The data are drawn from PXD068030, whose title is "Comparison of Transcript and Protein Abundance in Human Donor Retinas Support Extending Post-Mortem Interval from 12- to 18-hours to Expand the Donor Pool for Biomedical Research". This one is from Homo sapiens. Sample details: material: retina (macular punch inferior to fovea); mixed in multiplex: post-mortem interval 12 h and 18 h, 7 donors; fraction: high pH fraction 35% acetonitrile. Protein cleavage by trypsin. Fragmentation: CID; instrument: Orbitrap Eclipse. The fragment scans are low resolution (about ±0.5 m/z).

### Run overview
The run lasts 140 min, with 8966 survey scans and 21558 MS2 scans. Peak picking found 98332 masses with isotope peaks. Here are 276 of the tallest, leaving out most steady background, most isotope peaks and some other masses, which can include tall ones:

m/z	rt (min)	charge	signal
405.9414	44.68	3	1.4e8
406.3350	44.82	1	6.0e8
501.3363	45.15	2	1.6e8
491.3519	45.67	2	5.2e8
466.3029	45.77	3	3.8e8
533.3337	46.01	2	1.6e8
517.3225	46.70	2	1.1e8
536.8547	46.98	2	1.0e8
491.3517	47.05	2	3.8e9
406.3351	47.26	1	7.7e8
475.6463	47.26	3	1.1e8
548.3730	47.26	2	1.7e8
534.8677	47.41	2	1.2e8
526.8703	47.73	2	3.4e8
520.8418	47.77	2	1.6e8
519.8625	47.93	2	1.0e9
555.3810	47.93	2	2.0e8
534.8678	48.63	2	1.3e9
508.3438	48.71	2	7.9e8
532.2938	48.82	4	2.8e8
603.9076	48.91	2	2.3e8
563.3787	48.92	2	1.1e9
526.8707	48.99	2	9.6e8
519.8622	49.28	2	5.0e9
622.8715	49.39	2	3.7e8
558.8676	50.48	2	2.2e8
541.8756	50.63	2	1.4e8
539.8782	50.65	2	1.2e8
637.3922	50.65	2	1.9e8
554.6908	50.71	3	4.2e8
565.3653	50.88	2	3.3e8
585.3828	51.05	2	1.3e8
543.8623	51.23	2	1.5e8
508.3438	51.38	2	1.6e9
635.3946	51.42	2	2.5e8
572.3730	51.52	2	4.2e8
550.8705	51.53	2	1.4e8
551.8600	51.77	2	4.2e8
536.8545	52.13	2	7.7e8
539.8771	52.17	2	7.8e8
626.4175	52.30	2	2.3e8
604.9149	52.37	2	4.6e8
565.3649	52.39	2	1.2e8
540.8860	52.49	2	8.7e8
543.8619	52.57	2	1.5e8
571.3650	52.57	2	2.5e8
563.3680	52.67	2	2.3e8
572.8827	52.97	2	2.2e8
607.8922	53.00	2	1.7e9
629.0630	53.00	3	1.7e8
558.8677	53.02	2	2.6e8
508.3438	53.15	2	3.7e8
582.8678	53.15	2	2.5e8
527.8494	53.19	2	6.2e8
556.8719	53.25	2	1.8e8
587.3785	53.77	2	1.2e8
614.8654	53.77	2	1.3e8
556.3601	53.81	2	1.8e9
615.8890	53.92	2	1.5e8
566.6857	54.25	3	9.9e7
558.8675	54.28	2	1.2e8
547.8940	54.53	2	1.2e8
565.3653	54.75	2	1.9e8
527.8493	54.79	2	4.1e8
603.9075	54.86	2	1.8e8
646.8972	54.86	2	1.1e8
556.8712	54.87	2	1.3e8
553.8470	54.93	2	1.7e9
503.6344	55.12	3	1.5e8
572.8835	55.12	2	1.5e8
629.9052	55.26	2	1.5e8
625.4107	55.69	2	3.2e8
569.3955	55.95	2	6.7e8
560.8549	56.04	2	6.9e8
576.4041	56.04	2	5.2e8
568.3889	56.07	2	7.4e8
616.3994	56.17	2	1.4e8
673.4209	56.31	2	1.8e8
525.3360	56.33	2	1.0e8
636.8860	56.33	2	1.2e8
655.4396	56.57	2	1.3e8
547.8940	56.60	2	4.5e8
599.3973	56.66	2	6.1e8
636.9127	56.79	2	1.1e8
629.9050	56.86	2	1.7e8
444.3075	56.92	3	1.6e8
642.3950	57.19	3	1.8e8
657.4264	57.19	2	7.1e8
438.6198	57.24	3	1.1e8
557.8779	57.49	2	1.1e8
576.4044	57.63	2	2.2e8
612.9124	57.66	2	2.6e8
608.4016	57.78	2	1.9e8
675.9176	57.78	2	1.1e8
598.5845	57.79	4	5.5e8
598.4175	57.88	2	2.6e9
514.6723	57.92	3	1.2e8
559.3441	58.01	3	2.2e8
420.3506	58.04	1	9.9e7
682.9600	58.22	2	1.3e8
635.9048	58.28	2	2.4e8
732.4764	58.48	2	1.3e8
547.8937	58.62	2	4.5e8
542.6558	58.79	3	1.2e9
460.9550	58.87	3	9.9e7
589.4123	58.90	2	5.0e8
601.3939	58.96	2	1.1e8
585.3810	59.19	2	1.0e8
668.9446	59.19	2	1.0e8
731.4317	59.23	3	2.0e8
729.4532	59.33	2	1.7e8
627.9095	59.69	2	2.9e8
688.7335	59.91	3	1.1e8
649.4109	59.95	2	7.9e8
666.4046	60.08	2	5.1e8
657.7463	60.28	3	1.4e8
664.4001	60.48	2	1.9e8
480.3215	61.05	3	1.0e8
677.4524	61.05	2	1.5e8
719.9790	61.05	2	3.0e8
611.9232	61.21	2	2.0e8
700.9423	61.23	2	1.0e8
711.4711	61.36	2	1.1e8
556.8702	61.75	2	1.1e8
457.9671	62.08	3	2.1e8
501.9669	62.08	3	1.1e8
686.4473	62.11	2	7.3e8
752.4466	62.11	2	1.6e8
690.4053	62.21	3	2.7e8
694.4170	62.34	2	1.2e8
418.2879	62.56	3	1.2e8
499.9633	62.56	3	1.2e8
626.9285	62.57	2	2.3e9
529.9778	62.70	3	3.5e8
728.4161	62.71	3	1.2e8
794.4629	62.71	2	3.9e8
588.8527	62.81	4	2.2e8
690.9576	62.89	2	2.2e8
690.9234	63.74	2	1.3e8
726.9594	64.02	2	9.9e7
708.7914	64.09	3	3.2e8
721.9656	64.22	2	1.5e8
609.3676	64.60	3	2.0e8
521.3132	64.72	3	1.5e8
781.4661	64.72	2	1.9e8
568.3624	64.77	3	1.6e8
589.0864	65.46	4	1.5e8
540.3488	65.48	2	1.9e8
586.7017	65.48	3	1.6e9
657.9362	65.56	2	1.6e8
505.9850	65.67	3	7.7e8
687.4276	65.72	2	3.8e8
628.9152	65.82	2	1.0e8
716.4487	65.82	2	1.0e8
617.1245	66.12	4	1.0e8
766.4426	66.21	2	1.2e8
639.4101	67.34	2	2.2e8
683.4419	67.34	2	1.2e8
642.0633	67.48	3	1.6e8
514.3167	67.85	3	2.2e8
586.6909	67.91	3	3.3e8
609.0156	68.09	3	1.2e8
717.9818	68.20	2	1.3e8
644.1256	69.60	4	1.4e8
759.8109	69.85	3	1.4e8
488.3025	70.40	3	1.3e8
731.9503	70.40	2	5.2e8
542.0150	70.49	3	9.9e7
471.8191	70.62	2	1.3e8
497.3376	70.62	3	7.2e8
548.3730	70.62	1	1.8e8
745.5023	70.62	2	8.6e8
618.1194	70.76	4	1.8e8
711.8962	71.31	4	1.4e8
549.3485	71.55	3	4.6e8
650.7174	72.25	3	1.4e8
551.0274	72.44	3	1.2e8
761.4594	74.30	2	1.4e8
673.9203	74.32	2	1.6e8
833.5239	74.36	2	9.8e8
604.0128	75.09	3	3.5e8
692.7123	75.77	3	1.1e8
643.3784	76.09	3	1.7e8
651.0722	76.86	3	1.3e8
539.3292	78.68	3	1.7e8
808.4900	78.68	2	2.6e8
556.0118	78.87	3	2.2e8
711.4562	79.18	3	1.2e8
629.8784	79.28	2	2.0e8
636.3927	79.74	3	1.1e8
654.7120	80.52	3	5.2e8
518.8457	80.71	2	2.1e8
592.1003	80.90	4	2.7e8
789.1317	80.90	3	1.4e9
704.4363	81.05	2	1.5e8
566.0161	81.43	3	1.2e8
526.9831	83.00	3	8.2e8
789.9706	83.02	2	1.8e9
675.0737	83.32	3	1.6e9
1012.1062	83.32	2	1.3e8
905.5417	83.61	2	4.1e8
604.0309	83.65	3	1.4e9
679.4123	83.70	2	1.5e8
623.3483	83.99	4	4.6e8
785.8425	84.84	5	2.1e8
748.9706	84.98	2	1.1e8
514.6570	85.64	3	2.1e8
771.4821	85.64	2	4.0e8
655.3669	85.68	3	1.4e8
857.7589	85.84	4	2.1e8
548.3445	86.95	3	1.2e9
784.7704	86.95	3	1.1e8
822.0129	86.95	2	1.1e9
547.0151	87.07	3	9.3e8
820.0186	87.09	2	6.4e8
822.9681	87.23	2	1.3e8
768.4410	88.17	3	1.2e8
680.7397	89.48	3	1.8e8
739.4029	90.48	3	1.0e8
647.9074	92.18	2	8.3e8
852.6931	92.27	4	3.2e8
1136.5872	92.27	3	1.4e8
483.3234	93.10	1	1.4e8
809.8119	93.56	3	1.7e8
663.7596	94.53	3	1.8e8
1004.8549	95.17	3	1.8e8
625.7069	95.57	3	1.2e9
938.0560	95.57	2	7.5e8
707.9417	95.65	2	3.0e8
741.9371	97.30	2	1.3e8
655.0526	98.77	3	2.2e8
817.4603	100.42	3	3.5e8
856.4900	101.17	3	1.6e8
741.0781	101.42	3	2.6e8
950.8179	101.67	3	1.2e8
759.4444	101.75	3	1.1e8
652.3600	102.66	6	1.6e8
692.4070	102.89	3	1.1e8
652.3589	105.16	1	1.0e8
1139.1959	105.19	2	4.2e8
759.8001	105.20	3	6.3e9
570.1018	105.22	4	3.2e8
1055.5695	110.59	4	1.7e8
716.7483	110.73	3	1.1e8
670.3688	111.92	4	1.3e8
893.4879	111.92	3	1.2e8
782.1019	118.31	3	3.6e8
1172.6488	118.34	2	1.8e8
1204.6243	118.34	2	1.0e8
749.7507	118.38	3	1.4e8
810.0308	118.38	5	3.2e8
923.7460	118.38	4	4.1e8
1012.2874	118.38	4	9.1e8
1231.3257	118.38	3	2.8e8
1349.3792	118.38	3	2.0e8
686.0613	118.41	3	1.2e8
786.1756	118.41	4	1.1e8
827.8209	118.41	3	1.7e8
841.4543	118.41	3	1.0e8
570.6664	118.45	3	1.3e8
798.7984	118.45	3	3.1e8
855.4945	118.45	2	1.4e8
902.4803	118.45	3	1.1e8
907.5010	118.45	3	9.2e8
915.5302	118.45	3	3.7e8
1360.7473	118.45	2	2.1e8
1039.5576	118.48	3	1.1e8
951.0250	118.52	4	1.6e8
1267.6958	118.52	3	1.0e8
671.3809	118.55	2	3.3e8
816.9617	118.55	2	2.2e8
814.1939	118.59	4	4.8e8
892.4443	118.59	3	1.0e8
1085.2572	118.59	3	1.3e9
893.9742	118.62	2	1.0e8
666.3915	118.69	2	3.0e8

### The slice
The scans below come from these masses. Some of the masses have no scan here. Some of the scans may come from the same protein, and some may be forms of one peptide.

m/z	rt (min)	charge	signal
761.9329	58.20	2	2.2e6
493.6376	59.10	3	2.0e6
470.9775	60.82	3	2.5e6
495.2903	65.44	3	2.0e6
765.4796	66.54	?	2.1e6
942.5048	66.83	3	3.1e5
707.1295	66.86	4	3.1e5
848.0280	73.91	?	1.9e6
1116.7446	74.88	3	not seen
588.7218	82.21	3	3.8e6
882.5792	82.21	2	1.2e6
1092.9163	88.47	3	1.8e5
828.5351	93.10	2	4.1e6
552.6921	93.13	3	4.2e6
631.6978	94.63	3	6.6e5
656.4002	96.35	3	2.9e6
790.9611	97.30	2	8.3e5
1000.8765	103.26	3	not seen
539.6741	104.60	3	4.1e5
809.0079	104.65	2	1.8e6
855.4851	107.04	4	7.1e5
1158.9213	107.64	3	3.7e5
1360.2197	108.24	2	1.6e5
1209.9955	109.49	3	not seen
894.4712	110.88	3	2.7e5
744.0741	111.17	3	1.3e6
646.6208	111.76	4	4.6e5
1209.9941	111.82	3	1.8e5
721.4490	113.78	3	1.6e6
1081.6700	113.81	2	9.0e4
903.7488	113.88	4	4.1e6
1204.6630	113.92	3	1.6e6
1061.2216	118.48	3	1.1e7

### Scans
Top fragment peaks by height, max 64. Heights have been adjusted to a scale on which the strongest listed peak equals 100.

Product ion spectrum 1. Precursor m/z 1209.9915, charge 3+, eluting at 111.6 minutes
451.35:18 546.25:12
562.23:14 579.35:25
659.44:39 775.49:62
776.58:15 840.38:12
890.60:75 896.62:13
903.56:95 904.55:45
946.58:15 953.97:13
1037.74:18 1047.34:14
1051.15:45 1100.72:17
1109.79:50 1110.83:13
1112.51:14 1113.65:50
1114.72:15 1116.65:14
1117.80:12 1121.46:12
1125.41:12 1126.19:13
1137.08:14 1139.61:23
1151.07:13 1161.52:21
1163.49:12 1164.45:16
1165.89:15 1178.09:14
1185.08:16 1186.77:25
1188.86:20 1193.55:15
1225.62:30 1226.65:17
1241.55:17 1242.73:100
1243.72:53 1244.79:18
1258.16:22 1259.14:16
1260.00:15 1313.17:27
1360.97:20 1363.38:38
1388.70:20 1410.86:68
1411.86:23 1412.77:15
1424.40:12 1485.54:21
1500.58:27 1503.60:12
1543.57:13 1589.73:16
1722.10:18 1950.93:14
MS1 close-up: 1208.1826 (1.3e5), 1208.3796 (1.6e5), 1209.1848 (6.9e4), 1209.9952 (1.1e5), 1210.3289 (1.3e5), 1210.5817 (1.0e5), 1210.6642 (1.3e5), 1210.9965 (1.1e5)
Fragment assignments: 451.35 (y1), 579.35 (y2), 775.49 (y4), 890.60 (y5), 1225.62 (y8), 1388.70 (y9), 1589.73 (y11), 953.97 (y14++), 1109.79 (y17++), 1258.16 (y20++), 1363.38 (y22++), 1485.54 (y24++), 546.25 (b2), 659.44 (b3), 903.56 (b5), 1113.65 (b7), 1242.73 (b8), 1410.86 (b10), 1722.10 (b13), 946.58 (b15++), 1100.72 (y17-H2O++), 776.58 (y4 iso1), 904.55 (b5 iso1), 1114.72 (b7 iso1), 1226.65 (y8 iso1), 1243.72 (b8 iso1), 1411.86 (b10 iso1)
Call: (+304.21)-QILPFPLEPAPTLGLFSNYSTM(+15.99)DPVQK(+304.21)
How sure: 0.99

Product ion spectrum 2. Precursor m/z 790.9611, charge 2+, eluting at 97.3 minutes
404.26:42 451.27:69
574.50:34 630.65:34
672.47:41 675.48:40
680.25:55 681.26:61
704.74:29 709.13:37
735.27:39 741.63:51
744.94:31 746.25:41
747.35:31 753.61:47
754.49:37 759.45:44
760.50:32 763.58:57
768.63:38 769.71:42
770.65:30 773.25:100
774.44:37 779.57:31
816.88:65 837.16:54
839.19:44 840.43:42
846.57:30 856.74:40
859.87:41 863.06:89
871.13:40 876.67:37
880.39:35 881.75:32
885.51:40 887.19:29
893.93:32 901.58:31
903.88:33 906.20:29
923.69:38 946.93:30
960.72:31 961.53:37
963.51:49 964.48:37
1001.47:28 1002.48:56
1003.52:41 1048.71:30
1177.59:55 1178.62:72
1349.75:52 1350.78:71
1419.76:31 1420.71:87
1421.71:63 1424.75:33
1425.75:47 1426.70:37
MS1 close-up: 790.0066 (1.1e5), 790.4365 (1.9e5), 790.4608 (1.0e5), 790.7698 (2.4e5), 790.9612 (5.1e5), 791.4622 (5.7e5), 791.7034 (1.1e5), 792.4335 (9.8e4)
Fragment assignments: 680.25 (y5), 963.51 (y8), 1177.59 (y10), 404.26 (b1), 675.48 (b4), 901.58 (b6), 1048.71 (b7), 1349.75 (b9), 964.48 (y8 iso1)
Call: (+304.21)-VTIGLLFWDGR
How sure: 0.90

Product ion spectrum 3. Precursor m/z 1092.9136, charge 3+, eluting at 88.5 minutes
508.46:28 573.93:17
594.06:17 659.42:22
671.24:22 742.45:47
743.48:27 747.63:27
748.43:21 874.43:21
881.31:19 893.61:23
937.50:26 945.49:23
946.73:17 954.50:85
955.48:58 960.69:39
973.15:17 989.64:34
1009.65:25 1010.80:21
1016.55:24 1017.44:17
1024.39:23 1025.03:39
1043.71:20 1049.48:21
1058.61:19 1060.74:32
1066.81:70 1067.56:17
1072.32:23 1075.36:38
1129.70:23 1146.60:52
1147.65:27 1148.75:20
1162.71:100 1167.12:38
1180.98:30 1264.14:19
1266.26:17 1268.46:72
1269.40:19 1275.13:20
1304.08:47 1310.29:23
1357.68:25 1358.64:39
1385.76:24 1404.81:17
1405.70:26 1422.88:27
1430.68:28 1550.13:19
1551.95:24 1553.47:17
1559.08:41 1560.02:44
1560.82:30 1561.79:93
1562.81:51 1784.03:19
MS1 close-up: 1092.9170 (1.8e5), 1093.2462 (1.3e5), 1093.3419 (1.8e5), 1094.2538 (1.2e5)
Fragment assignments: 508.46 (y2), 671.24 (y3), 742.45 (y4), 954.50 (y6), 1357.68 (y10), 893.61 (y14++), 1266.26 (y23++), 1430.68 (y27++), 659.42 (b4), 874.43 (b7), 945.49 (b8), 1016.55 (b9), 1129.70 (b10), 594.06 (b11++), 1404.81 (b13), 960.69 (b18++), 1025.03 (b20++), 1268.46 (b24++), 1304.08 (b25++), 743.48 (y4 iso1), 955.48 (y6 iso1), 1017.44 (b9 iso1)
Call: (+304.21)-LGALSGAAALGFASYGAHGAQFPDAYGK(+304.21)
How sure: 0.99

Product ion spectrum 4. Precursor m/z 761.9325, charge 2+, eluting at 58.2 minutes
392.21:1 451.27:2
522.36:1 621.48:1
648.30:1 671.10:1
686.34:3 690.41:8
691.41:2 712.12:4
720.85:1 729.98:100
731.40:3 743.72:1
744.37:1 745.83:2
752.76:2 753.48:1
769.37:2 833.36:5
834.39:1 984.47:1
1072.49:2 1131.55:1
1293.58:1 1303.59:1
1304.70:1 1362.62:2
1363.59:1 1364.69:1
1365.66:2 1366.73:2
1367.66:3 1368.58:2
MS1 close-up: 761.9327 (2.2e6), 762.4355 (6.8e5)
Fragment assignments: 451.27 (y1), 522.36 (y2), 690.41 (y4), 686.34 (b3), 833.36 (b4), 1072.49 (b7), 752.76 (p-H2O++), 691.41 (y4 iso1), 834.39 (b4 iso1)
Call: (+304.21)-SFFM(+15.99)PAAK(+304.21)
How sure: 0.90

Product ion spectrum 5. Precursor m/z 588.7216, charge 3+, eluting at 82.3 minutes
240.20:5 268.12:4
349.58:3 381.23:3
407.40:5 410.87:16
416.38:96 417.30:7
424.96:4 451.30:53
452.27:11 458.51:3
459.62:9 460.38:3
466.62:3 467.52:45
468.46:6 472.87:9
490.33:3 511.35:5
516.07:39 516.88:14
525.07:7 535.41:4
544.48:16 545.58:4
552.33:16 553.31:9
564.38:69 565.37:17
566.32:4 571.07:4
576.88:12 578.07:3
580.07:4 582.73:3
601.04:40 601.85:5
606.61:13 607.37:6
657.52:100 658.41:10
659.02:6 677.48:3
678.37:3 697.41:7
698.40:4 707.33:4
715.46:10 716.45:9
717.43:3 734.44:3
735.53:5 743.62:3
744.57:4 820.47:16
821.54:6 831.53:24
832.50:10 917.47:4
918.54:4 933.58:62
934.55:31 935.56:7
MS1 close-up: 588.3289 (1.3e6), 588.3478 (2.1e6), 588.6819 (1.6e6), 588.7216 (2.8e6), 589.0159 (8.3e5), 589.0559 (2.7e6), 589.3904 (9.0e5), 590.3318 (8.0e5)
Fragment assignments: 451.30 (y1), 564.38 (y2), 677.48 (y3), 734.44 (y4), 831.53 (y5), 416.38 (y5++), 472.87 (y6++), 707.33 (b4), 820.47 (b5), 410.87 (b5++), 933.58 (b6), 467.52 (b6++), 516.07 (b7++), 544.48 (b8++), 601.04 (b9++), 657.52 (b10++), 452.27 (y1 iso1), 565.37 (y2 iso1), 821.54 (b5 iso1), 832.50 (y5 iso1), 934.55 (b6 iso1)
Call: (+304.21)-TTSLILPGIIK(+304.21)
How sure: 0.99

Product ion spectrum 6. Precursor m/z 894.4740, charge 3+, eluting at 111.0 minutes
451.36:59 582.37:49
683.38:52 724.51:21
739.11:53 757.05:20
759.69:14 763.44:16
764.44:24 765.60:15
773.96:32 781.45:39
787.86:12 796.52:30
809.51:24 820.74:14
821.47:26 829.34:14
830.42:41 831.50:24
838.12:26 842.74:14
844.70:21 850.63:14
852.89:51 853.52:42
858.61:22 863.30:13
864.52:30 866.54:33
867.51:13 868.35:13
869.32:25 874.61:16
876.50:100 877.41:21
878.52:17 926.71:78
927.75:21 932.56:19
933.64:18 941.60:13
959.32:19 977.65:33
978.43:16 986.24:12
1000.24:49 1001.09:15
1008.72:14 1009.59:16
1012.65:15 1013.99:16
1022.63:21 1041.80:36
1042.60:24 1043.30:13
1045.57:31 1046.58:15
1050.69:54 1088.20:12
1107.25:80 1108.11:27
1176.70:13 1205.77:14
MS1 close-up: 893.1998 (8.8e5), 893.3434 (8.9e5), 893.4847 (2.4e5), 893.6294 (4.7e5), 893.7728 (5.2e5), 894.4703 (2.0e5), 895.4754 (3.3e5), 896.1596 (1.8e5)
Fragment assignments: 451.36 (y1), 582.37 (y2), 683.38 (y3), 830.42 (y4), 977.65 (y5), 1205.77 (y7), 764.44 (b5), 932.56 (b7), 1045.57 (b8), 1176.70 (b9), 739.11 (b11++), 796.52 (b12++), 852.89 (b13++), 926.71 (b14++), 1000.24 (b15++), 1050.69 (b16++), 1107.25 (b17-H2O++), 765.60 (b5 iso1), 831.50 (y4 iso1), 1046.58 (b8 iso1)
Call: (+304.21)-TAADTPAIMNWDLFFTMK(+304.21)
How sure: 0.99

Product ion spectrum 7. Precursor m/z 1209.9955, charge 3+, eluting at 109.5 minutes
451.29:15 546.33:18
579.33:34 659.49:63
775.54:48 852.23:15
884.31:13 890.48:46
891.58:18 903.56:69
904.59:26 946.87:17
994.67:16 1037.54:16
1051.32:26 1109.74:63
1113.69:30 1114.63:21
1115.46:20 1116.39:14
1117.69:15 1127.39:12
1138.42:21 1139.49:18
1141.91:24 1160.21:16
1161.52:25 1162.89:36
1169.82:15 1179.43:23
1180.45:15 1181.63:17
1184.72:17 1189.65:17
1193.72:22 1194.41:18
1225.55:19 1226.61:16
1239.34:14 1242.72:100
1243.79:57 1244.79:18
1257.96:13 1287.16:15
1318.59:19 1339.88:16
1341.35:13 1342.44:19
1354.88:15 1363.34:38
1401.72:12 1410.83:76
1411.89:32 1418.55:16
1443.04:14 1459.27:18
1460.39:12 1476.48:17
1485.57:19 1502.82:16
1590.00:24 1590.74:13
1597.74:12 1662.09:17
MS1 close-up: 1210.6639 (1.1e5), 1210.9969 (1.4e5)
Same precursor as scan 1, but 2 min earlier. Shared peaks include that scan's b15++, y1, y2, y4, y5, y8, y17++ and y22++.
Fragment assignments: 451.29 (y1), 579.33 (y2), 775.54 (y4), 890.48 (y5), 1037.54 (y6), 1225.55 (y8), 1502.82 (y10), 1109.74 (y17++), 1193.72 (y19++), 1363.34 (y22++), 546.33 (b2), 659.49 (b3), 903.56 (b5), 1113.69 (b7), 1242.72 (b8), 1339.88 (b9), 1410.83 (b10), 946.87 (b15++), 1184.72 (y19-H2O++), 1287.16 (b21-H2O++), 891.58 (y5 iso1), 904.59 (b5 iso1), 1114.63 (b7 iso1), 1226.61 (y8 iso1), 1243.79 (b8 iso1), 1411.89 (b10 iso1)
Call: (+304.21)-QILPFPLEPAPTLGLFSNYSTM(+15.99)DPVQK(+304.21)
How sure: 0.99

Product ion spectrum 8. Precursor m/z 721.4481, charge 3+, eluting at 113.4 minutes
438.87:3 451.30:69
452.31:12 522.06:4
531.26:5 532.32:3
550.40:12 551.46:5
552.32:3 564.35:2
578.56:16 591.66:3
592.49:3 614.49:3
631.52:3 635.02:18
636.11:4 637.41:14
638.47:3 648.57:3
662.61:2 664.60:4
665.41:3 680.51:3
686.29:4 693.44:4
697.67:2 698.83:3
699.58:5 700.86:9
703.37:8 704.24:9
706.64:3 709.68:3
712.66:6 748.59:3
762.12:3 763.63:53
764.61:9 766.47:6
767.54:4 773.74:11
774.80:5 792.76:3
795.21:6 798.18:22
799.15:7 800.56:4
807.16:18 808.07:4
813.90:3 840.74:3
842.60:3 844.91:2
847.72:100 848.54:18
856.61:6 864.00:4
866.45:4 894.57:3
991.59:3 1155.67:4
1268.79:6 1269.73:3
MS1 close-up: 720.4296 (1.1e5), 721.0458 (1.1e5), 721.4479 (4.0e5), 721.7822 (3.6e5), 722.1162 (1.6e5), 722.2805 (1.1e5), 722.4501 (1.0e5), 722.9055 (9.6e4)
Fragment assignments: 451.30 (y1), 550.40 (y2), 637.41 (y3), 766.47 (y4), 894.57 (y5), 1155.67 (b8), 578.56 (b8++), 1268.79 (b9), 635.02 (b9++), 763.63 (b11++), 807.16 (b12++), 798.18 (b12-H2O++), 847.72 (b13-H2O++), 452.31 (y1 iso1), 551.46 (y2 iso1), 638.47 (y3 iso1), 767.54 (y4 iso1), 1269.73 (b9 iso1)
Call: (+304.21)-IIPVLSDILQESVK(+304.21)
How sure: 0.99

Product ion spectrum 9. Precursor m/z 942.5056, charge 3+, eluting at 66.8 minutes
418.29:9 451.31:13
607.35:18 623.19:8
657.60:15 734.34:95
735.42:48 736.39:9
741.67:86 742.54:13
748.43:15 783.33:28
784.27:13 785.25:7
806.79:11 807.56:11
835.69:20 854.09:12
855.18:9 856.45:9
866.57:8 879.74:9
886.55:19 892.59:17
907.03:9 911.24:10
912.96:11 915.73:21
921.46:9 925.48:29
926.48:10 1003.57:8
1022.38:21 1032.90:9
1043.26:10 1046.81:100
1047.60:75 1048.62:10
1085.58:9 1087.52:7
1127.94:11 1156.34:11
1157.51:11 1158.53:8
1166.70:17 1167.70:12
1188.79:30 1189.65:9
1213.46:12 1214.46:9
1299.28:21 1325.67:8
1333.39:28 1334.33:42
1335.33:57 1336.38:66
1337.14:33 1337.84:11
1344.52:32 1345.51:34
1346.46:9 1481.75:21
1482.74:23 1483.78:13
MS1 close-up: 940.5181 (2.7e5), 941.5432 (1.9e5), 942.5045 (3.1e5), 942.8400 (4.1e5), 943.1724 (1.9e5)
Fragment assignments: 451.31 (y1), 734.34 (y4), 1166.70 (y5), 1481.75 (y8), 741.67 (y8++), 806.79 (y9++), 835.69 (y10++), 623.19 (b3), 783.33 (b4), 1043.26 (b6), 1156.34 (b7), 1213.46 (b8), 607.35 (b8++), 1344.52 (b9), 1046.81 (b13++), 735.42 (y4 iso1), 784.27 (b4 iso1), 1167.70 (y5 iso1), 1214.46 (b8 iso1), 1345.51 (b9 iso1), 1482.74 (y8 iso1)
Call: (+304.21)-C(+57.02)ASC(+57.02)PYLGMPAFK(+304.21)PGEK(+304.21)
How sure: 0.99

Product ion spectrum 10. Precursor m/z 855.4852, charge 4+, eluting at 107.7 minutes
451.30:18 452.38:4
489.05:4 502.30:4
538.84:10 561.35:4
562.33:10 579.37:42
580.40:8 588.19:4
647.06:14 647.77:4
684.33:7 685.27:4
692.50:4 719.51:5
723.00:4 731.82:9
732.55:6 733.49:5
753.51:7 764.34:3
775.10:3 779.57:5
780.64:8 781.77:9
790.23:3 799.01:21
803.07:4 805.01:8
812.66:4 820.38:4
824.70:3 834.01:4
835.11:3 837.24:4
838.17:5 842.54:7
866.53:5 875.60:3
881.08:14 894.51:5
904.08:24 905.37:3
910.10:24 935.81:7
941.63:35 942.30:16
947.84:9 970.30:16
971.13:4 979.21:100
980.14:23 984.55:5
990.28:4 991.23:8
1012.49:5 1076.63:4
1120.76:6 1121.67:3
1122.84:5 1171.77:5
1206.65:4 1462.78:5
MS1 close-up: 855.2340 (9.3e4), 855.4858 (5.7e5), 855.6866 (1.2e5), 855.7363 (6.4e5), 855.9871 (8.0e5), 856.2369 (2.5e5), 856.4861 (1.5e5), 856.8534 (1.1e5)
Fragment assignments: 451.30 (y1), 579.37 (y2), 692.50 (y3), 779.57 (y4), 894.51 (y5), 1462.78 (y10), 731.82 (y10++), 947.84 (y11++), 1122.84 (y14++), 781.77 (y15+++), 1076.63 (b7), 538.84 (b7++), 979.21 (b12++), 1120.76 (b14++), 1206.65 (b16++), 561.35 (y2-H2O), 562.33 (y2-NH3), 970.30 (b12-H2O++), 452.38 (y1 iso1), 580.40 (y2 iso1)
Call: (+304.21)-DTLVMLVVDM(+15.99)SK(+304.21)PWTALDSLQK(+304.21)
How sure: 0.98

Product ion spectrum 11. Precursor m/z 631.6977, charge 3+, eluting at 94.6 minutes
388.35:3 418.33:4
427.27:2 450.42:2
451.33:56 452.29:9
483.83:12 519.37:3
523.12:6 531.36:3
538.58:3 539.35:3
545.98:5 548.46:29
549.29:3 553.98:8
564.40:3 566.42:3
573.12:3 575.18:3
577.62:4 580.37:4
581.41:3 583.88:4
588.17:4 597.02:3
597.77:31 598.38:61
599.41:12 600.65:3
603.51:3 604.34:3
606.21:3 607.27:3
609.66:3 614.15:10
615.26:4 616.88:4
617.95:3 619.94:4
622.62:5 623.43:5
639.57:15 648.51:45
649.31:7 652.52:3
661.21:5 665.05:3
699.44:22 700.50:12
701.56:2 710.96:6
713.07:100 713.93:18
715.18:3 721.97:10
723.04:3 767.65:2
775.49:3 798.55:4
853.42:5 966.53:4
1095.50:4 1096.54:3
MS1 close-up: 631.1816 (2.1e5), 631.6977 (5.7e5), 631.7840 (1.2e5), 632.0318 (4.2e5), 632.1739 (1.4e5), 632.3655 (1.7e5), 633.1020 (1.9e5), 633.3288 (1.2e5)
Fragment assignments: 451.33 (y1), 598.38 (y2), 699.44 (y3), 798.55 (y4), 614.15 (y7++), 853.42 (b5), 966.53 (b6), 483.83 (b6++), 1095.50 (b7), 548.46 (b7++), 597.77 (b8++), 648.51 (b9++), 639.57 (b9-H2O++), 713.07 (b10-H2O++), 721.97 (b10++ or y9-H2O++), 452.29 (y1 iso1), 599.41 (y2 iso1), 700.50 (y3 iso1), 1096.54 (b7 iso1)
Call: (+304.21)-AGFSWIEVTFK(+304.21)
How sure: 0.99

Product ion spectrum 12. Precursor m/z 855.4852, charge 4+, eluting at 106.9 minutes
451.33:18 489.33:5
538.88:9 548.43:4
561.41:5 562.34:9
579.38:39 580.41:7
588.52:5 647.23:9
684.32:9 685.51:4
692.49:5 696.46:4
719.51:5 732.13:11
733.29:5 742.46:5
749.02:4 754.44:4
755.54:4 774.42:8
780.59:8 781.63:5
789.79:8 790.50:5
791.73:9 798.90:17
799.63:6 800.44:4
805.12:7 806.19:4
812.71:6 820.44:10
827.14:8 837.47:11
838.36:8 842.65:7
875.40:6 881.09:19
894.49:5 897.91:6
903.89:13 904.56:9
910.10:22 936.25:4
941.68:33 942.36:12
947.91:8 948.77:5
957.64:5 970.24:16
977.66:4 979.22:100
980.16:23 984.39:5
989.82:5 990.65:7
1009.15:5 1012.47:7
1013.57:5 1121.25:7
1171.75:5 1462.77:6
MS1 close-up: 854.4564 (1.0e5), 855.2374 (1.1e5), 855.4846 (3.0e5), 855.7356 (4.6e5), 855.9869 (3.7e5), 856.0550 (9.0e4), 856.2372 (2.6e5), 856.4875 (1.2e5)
The same precursor as scan 10. Shared peaks include scan 10's b12++, y1, y2, y3, y5, y10, y10++ and y11++.
Fragment assignments: 451.33 (y1), 579.38 (y2), 692.49 (y3), 894.49 (y5), 1462.77 (y10), 732.13 (y10++), 947.91 (y11++), 977.66 (b6), 538.88 (b7++), 979.22 (b12++), 561.41 (y2-H2O), 562.34 (y2-NH3), 990.65 (y6-NH3), 970.24 (b12-H2O++), 580.41 (y2 iso1)
Call: (+304.21)-DTLVMLVVDM(+15.99)SK(+304.21)PWTALDSLQK(+304.21)
How sure: 0.90

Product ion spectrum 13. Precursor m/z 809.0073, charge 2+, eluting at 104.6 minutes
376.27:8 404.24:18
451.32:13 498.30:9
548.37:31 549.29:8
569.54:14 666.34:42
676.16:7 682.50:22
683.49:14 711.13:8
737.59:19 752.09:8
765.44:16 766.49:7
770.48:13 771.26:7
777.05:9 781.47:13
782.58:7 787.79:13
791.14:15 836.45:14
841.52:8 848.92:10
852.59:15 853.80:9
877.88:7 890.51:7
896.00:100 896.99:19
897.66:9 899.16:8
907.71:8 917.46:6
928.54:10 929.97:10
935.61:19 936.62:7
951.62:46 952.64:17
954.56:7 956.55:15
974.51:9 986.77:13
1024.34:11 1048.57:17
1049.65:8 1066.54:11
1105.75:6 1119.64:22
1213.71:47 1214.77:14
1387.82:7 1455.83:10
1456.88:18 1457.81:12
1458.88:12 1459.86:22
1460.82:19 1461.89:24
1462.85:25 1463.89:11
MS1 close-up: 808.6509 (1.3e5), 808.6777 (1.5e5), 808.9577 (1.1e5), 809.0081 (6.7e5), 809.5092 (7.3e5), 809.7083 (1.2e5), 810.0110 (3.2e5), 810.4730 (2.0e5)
Fragment assignments: 498.30 (y4), 682.50 (y6), 781.47 (y7), 852.59 (y8), 951.62 (y9), 1066.54 (y10), 1213.71 (y11), 404.24 (b1), 666.34 (b3), 765.44 (b4), 836.45 (b5), 935.61 (b6), 1048.57 (b7), 1119.64 (b8), 917.46 (b6-H2O), 376.27 (a1), 766.49 (b4 iso1), 782.58 (y7 iso1), 936.62 (b6 iso1), 952.64 (y9 iso1), 1214.77 (y11 iso1)
Call: (+304.21)-VFDVAVLAPLLR
How sure: 0.99

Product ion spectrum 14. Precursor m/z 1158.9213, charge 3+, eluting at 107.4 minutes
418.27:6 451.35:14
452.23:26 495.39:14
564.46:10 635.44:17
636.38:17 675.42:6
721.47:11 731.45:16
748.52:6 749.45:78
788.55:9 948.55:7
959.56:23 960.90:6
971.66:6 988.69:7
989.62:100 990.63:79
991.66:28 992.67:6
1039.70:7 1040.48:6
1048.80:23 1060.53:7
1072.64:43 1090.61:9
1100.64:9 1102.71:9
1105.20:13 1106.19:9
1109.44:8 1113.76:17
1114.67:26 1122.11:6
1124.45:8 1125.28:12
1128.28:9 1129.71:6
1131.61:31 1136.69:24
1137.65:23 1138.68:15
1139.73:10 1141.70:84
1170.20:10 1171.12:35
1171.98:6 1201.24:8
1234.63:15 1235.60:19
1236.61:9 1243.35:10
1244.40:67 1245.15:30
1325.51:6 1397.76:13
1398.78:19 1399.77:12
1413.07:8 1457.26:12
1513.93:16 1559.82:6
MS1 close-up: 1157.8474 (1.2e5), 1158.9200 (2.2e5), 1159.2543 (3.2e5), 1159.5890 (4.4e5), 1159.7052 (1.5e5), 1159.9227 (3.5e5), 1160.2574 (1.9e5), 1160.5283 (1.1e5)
Fragment assignments: 451.35 (y1), 564.46 (y2), 635.44 (y3), 748.52 (y4), 989.62 (y7), 495.39 (y7++), 1136.69 (y8), 959.56 (y14++), 418.27 (b1), 675.42 (b3), 788.55 (b4), 948.55 (b5), 1234.63 (b9), 1397.76 (b10), 1113.76 (b16++), 1170.20 (b17++), 731.45 (y4-NH3), 971.66 (y7-H2O)
Call: (+304.21)-IEQLC(+57.02)SGAAYC(+57.02)QFM(+15.99)DMLFPGSIALK(+304.21)
How sure: 0.65
Close rivals: (+304.21)-IEQLC(+57.02)SGAAYC(+57.02)QFMDM(+15.99)LFPGSIALK(+304.21) - 0.35
Positional isomers that this scan does not fully resolve.

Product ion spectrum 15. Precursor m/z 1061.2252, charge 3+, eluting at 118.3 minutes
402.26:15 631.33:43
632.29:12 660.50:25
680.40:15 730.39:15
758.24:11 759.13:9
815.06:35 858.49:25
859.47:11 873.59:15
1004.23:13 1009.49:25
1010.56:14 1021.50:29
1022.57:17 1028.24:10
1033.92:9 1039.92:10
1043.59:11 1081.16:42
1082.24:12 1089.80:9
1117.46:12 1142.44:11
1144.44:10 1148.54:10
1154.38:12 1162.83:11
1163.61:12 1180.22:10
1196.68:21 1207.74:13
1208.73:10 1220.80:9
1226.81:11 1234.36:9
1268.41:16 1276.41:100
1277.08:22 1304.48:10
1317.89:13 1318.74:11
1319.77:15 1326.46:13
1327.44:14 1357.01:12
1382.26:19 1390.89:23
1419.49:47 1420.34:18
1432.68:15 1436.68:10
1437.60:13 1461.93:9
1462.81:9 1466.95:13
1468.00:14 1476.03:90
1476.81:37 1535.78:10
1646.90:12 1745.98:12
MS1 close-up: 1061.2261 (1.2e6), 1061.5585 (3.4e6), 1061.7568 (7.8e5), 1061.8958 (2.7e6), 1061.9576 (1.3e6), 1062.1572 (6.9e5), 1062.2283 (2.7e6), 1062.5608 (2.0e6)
Fragment assignments: 402.26 (y4), 631.33 (y6), 730.39 (y7), 858.49 (y8), 1021.50 (y9), 1207.74 (y10), 1436.68 (y12), 1535.78 (y13), 680.40 (b3), 1009.49 (b7), 1319.77 (b10), 660.50 (b10++), 1432.68 (b11), 1646.90 (b13), 1745.98 (b14), 873.59 (b14++), 1081.16 (b17++), 1162.83 (b18++), 1226.81 (b19++), 1276.41 (b20++), 1390.89 (b22++), 1419.49 (b23++), 1476.03 (b24++), 815.06 (b13-H2O++), 1317.89 (b21-H2O++), 1466.95 (b24-H2O++), 632.29 (y6 iso1), 859.47 (y8 iso1), 1010.56 (b7 iso1), 1022.57 (y9 iso1), 1208.73 (y10 iso1)
Call: (+304.21)-EFVGGNTPNVLTLVDNWYQVTQGIGR
How sure: 0.99

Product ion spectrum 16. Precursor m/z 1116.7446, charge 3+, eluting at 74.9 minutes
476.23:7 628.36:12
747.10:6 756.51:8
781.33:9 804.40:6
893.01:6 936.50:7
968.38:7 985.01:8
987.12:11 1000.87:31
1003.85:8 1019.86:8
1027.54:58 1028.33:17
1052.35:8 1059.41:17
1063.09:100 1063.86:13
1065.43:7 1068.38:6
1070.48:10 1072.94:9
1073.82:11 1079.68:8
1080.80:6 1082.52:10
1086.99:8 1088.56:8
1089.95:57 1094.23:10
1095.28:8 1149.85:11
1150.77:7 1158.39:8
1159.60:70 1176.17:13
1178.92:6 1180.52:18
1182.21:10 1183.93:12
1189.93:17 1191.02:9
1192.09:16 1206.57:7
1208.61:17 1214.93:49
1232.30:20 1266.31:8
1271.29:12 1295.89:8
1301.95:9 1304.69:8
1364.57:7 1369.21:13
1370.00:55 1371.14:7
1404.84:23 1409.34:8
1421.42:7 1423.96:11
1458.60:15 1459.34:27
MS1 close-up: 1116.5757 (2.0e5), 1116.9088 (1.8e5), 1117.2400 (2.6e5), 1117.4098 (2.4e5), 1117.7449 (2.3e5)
Fragment assignments: no assignments
Call: unassigned

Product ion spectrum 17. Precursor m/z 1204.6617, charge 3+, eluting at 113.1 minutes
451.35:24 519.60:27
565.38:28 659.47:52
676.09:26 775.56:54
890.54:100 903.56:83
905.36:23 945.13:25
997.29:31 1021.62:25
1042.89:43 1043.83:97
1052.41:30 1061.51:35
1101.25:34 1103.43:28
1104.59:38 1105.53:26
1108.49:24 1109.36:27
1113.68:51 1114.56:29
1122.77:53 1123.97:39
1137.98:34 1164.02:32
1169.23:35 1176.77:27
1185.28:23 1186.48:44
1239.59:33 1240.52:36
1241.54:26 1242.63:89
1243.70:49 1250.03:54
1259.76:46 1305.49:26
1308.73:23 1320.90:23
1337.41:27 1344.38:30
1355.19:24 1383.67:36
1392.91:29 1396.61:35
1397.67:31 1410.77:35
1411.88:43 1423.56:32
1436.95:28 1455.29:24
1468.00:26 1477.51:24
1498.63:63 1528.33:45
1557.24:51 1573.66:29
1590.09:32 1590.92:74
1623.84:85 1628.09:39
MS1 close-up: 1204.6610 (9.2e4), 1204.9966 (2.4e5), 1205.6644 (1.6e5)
Against scan 1, this peptide measures about 15.99 Da lighter. Shared peaks include scan 1's b3, b5, b7, b8, b10, y1, y4 and y5. Shifted by that mass, divided by the ion's charge: scan 1's y11 to 1573.66, y20++ to 1250.03, y22++ to 1355.19, y24++ to 1477.51.
Fragment assignments: 451.35 (y1), 775.56 (y4), 890.54 (y5), 1021.62 (y6), 1122.77 (y7), 1573.66 (y11), 1250.03 (y20++), 1355.19 (y22++), 1477.51 (y24++), 659.47 (b3), 903.56 (b5), 1113.68 (b7), 1242.63 (b8), 1410.77 (b10), 1468.00 (b24++), 1176.77 (y19-H2O++), 1392.91 (b10-H2O), 1114.56 (b7 iso1), 1243.70 (b8 iso1)
Call: (+304.21)-QILPFPLEPAPTLGLFSNYSTMDPVQK(+304.21)
How sure: 0.90

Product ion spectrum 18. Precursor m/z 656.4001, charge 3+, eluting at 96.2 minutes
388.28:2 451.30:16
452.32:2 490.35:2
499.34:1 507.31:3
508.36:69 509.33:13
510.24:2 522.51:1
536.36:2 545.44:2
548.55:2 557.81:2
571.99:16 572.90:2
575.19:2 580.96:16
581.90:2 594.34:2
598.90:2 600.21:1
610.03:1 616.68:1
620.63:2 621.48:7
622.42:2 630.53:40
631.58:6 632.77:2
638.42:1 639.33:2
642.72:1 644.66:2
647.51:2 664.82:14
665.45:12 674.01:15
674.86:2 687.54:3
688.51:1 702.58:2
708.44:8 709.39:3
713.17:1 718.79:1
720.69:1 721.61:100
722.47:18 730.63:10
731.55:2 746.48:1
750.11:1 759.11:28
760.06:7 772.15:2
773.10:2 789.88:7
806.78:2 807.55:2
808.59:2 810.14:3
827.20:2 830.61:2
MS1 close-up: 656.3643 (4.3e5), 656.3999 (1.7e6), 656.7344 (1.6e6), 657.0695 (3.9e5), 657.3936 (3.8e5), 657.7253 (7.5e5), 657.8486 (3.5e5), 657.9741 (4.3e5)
Fragment assignments: 451.30 (y1), 508.36 (y2), 621.48 (y3), 708.44 (y4), 687.54 (b4), 580.96 (b8++), 630.53 (b9++), 674.01 (b10++), 730.63 (b11++), 759.11 (b12++), 571.99 (b8-H2O++), 664.82 (b10-H2O++), 721.61 (b11-H2O++), 452.32 (y1 iso1), 509.33 (y2 iso1), 622.42 (y3 iso1), 688.51 (b4 iso1), 709.39 (y4 iso1)
Call: (+304.21)-ILGVWDTAVSLGK(+304.21)
How sure: 0.99

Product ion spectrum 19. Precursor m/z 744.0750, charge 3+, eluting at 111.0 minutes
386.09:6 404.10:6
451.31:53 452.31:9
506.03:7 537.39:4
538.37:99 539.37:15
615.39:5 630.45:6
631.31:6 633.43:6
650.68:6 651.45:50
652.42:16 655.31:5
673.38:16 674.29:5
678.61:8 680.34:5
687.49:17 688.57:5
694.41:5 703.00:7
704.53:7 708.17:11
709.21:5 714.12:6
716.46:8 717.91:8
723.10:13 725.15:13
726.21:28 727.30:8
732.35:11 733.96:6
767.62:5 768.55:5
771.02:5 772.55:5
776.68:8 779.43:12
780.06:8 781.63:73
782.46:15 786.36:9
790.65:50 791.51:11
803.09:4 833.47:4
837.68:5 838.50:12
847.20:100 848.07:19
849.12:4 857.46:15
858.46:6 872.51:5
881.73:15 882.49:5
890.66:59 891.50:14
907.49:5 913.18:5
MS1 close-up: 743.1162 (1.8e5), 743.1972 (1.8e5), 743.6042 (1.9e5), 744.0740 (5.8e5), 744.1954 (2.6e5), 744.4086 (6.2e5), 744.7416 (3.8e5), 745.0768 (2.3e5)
Fragment assignments: 451.31 (y1), 538.37 (y2), 651.45 (y3), 687.49 (y9++), 723.10 (y10++), 779.43 (y11++), 673.38 (b8), 786.36 (b9), 790.65 (b16++), 847.20 (b17++), 890.66 (b18++), 655.31 (b8-H2O), 781.63 (b16-H2O++), 857.46 (b10 or y13++), 452.31 (y1 iso1), 539.37 (y2 iso1), 652.42 (y3 iso1), 674.29 (b8 iso1)
Call: AGATSEGVLANFFNSLLSK(+304.21)
How sure: 0.90

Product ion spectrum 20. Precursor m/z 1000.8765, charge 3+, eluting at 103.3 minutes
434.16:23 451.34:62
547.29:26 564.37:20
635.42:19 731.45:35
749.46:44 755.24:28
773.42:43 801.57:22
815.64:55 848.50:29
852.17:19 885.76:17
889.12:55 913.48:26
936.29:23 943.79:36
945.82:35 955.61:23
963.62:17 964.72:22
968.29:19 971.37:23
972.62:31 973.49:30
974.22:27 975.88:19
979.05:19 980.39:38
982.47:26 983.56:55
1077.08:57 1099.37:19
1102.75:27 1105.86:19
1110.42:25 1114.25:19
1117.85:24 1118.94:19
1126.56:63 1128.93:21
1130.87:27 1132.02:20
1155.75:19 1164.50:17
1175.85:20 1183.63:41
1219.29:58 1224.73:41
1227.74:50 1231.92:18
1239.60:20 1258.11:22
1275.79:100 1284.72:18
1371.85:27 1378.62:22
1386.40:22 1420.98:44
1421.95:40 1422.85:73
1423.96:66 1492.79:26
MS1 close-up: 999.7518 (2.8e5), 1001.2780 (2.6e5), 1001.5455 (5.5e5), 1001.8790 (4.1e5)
Fragment assignments: 451.34 (y1), 564.37 (y2), 635.42 (y3), 749.46 (y4), 848.50 (y5), 1224.73 (y8), 1371.85 (y9), 755.24 (y10++), 885.76 (y12++), 936.29 (y13++), 1227.74 (y18++), 434.16 (b1), 547.29 (b2), 773.42 (b4), 983.56 (b6), 1378.62 (b9), 1492.79 (b10), 815.64 (b11++), 889.12 (b12++), 945.82 (b13++), 1077.08 (b15++), 1126.56 (b16++), 1183.63 (b17++), 1219.29 (b18++), 1275.79 (b19++), 731.45 (y4-H2O), 955.61 (a6)
Call: (+304.21)-ELPEPLFTFNHFNDFVNAIK(+304.21)
How sure: 0.99

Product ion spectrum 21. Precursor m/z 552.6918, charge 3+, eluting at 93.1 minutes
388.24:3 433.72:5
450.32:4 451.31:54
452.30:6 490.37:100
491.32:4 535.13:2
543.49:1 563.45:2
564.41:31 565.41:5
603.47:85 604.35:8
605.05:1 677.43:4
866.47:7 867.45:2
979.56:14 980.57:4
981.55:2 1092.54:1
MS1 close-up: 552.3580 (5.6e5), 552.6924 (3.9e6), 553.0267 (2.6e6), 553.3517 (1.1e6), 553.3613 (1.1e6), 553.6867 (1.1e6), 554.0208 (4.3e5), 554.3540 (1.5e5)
Fragment assignments: 451.31 (y1), 564.41 (y2), 677.43 (y3), 866.47 (b5), 433.72 (b5++), 979.56 (b6), 490.37 (b6++), 1092.54 (b7), 603.47 (b8++), 452.30 (y1 iso1), 565.41 (y2 iso1), 867.45 (b5 iso1), 980.57 (b6 iso1)
Call: (+304.21)-LGVYELLLK(+304.21)
How sure: 0.99

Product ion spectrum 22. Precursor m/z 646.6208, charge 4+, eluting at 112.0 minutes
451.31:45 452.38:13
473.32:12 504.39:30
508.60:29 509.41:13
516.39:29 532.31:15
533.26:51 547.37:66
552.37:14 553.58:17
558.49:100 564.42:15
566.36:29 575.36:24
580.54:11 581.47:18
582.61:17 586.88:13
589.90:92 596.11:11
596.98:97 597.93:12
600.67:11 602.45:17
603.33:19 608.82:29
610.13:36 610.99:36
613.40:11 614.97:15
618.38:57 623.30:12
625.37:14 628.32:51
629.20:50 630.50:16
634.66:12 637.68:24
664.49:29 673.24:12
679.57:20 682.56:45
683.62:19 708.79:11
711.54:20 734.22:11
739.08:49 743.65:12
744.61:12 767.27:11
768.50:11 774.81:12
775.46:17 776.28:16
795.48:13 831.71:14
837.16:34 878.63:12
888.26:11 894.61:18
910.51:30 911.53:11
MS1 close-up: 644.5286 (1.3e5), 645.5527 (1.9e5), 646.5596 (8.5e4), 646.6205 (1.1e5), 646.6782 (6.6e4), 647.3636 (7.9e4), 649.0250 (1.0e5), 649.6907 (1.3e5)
Fragment assignments: 451.31 (y1), 566.36 (y2), 608.82 (y8++), 682.56 (y9++), 739.08 (y10++), 837.16 (y12++), 894.61 (y13++), 596.98 (y13+++), 664.49 (b3), 795.48 (b4), 910.51 (b5), 888.26 (b13++), 558.49 (y12+++ or y7++), 452.38 (y1 iso1), 911.53 (b5 iso1)
Call: (+304.21)-VFLMDPVIFTVAHLEDK(+304.21) as its M+1 isotope
How sure: 0.99

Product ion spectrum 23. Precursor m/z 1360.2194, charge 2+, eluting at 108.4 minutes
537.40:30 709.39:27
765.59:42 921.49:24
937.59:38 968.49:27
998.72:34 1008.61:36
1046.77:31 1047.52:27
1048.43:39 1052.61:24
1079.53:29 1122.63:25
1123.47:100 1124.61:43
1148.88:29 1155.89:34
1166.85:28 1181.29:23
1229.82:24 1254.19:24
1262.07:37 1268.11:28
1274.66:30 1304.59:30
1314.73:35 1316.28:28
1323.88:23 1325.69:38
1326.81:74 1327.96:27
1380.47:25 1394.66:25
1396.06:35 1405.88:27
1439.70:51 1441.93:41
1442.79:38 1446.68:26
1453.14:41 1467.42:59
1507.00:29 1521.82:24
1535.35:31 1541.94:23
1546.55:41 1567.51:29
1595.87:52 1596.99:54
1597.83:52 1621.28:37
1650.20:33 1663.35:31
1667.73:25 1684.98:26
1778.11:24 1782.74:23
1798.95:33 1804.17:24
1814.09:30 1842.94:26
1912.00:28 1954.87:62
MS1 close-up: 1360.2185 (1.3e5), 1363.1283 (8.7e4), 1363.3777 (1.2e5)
Fragment assignments: 765.59 (y4), 921.49 (y6), 1052.61 (y7), 1325.69 (y9), 1782.74 (y14), 1912.00 (y15), 709.39 (b3), 937.59 (b5), 1008.61 (b6), 1123.47 (b7), 1394.66 (b10), 1667.73 (b12), 1798.95 (b13), 1954.87 (b15), 1521.82 (y11-H2O), 1124.61 (b7 iso1)
Call: (+304.21)-FAWVEADGVN(+0.98)C(+57.02)IMGVLSNK(+304.21)
How sure: 0.65
Close rivals: (+304.21)-FAWVEADGVNC(+57.02)IMGVLSNK(+304.21) as its M+1 isotope - 0.25
The extra dalton could be deamidation or an isotope peak.

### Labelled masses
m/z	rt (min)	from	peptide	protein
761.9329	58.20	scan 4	(+304.21)-SFFM(+15.99)PAAK(+304.21)	UBA1
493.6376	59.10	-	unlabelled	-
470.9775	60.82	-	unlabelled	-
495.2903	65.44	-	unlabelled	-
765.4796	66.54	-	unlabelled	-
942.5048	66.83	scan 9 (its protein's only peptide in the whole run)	(+304.21)-C(+57.02)ASC(+57.02)PYLGMPAFK(+304.21)PGEK(+304.21)	CIAPIN1 (rests on one peptide)
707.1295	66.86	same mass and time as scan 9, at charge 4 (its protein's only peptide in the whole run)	(+304.21)-C(+57.02)ASC(+57.02)PYLGMPAFK(+304.21)PGEK(+304.21)	CIAPIN1 (rests on one peptide)
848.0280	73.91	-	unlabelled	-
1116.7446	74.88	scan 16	unlabelled	-
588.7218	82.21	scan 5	(+304.21)-TTSLILPGIIK(+304.21)	GUCY1A1
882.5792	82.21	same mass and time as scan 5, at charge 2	(+304.21)-TTSLILPGIIK(+304.21)	GUCY1A1
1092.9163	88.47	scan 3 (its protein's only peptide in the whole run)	(+304.21)-LGALSGAAALGFASYGAHGAQFPDAYGK(+304.21)	TMEM256 (rests on one peptide)
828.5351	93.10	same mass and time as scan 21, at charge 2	(+304.21)-LGVYELLLK(+304.21)	ITIH4
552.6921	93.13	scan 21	(+304.21)-LGVYELLLK(+304.21)	ITIH4
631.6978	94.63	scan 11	(+304.21)-AGFSWIEVTFK(+304.21)	ITIH4
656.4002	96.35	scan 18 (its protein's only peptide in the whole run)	(+304.21)-ILGVWDTAVSLGK(+304.21)	ASPRV1 (rests on one peptide)
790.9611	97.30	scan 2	(+304.21)-VTIGLLFWDGR	ITIH4
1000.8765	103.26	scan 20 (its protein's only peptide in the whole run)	(+304.21)-ELPEPLFTFNHFNDFVNAIK(+304.21)	ARHGAP12 (rests on one peptide)
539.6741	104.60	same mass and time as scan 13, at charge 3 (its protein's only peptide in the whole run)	(+304.21)-VFDVAVLAPLLR	CHST2 (rests on one peptide)
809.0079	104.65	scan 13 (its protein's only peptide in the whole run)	(+304.21)-VFDVAVLAPLLR	CHST2 (rests on one peptide)
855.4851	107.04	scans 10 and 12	(+304.21)-DTLVMLVVDM(+15.99)SK(+304.21)PWTALDSLQK(+304.21)	DYNC1LI1
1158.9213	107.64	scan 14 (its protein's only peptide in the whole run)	(+304.21)-IEQLC(+57.02)SGAAYC(+57.02)QFM(+15.99)DMLFPGSIALK(+304.21) (site uncertain)	MAPRE1 (rests on one peptide)
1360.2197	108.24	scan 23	(+304.21)-FAWVEADGVN(+0.98)C(+57.02)IMGVLSNK(+304.21) (uncertain)	ATP6V1H
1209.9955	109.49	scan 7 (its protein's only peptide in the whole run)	(+304.21)-QILPFPLEPAPTLGLFSNYSTM(+15.99)DPVQK(+304.21)	ZNF385A (rests on one peptide)
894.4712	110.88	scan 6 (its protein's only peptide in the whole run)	(+304.21)-TAADTPAIMNWDLFFTMK(+304.21)	PREPL (rests on one peptide)
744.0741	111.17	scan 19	AGATSEGVLANFFNSLLSK(+304.21)	DYNC1LI1
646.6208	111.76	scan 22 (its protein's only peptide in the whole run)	(+304.21)-VFLMDPVIFTVAHLEDK(+304.21) as its M+1 isotope	ADGRL1 (rests on one peptide)
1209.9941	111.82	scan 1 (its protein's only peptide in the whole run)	(+304.21)-QILPFPLEPAPTLGLFSNYSTM(+15.99)DPVQK(+304.21)	ZNF385A (rests on one peptide)
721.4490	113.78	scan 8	(+304.21)-IIPVLSDILQESVK(+304.21)	ATP6V1H
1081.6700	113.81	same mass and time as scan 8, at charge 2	(+304.21)-IIPVLSDILQESVK(+304.21)	ATP6V1H
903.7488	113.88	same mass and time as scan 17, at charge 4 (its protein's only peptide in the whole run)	(+304.21)-QILPFPLEPAPTLGLFSNYSTMDPVQK(+304.21)	ZNF385A (rests on one peptide)
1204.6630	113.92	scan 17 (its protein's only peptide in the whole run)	(+304.21)-QILPFPLEPAPTLGLFSNYSTMDPVQK(+304.21)	ZNF385A (rests on one peptide)
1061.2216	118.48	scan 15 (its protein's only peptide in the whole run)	(+304.21)-EFVGGNTPNVLTLVDNWYQVTQGIGR	APOL2 (rests on one peptide)

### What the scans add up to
- Scans 2, 11 and 21: 3 peptides of Inter-alpha-trypsin inhibitor heavy chain H4 (ITIH4, Q14624). These scans cover residues 154-162, 778-788 and 843-853 of its 930 residues.
- Scans 8 and 23: 2 peptides of V-type proton ATPase subunit H (ATP6V1H, Q9UI12). These scans cover residues 216-234 and 265-278 of its 483 residues.
- Scans 10, 12 and 19: 2 peptides of Cytoplasmic dynein 1 light intermediate chain 1 (DYNC1LI1, Q9Y6G9). These scans cover residues 143-164 and 436-454 of its 523 residues.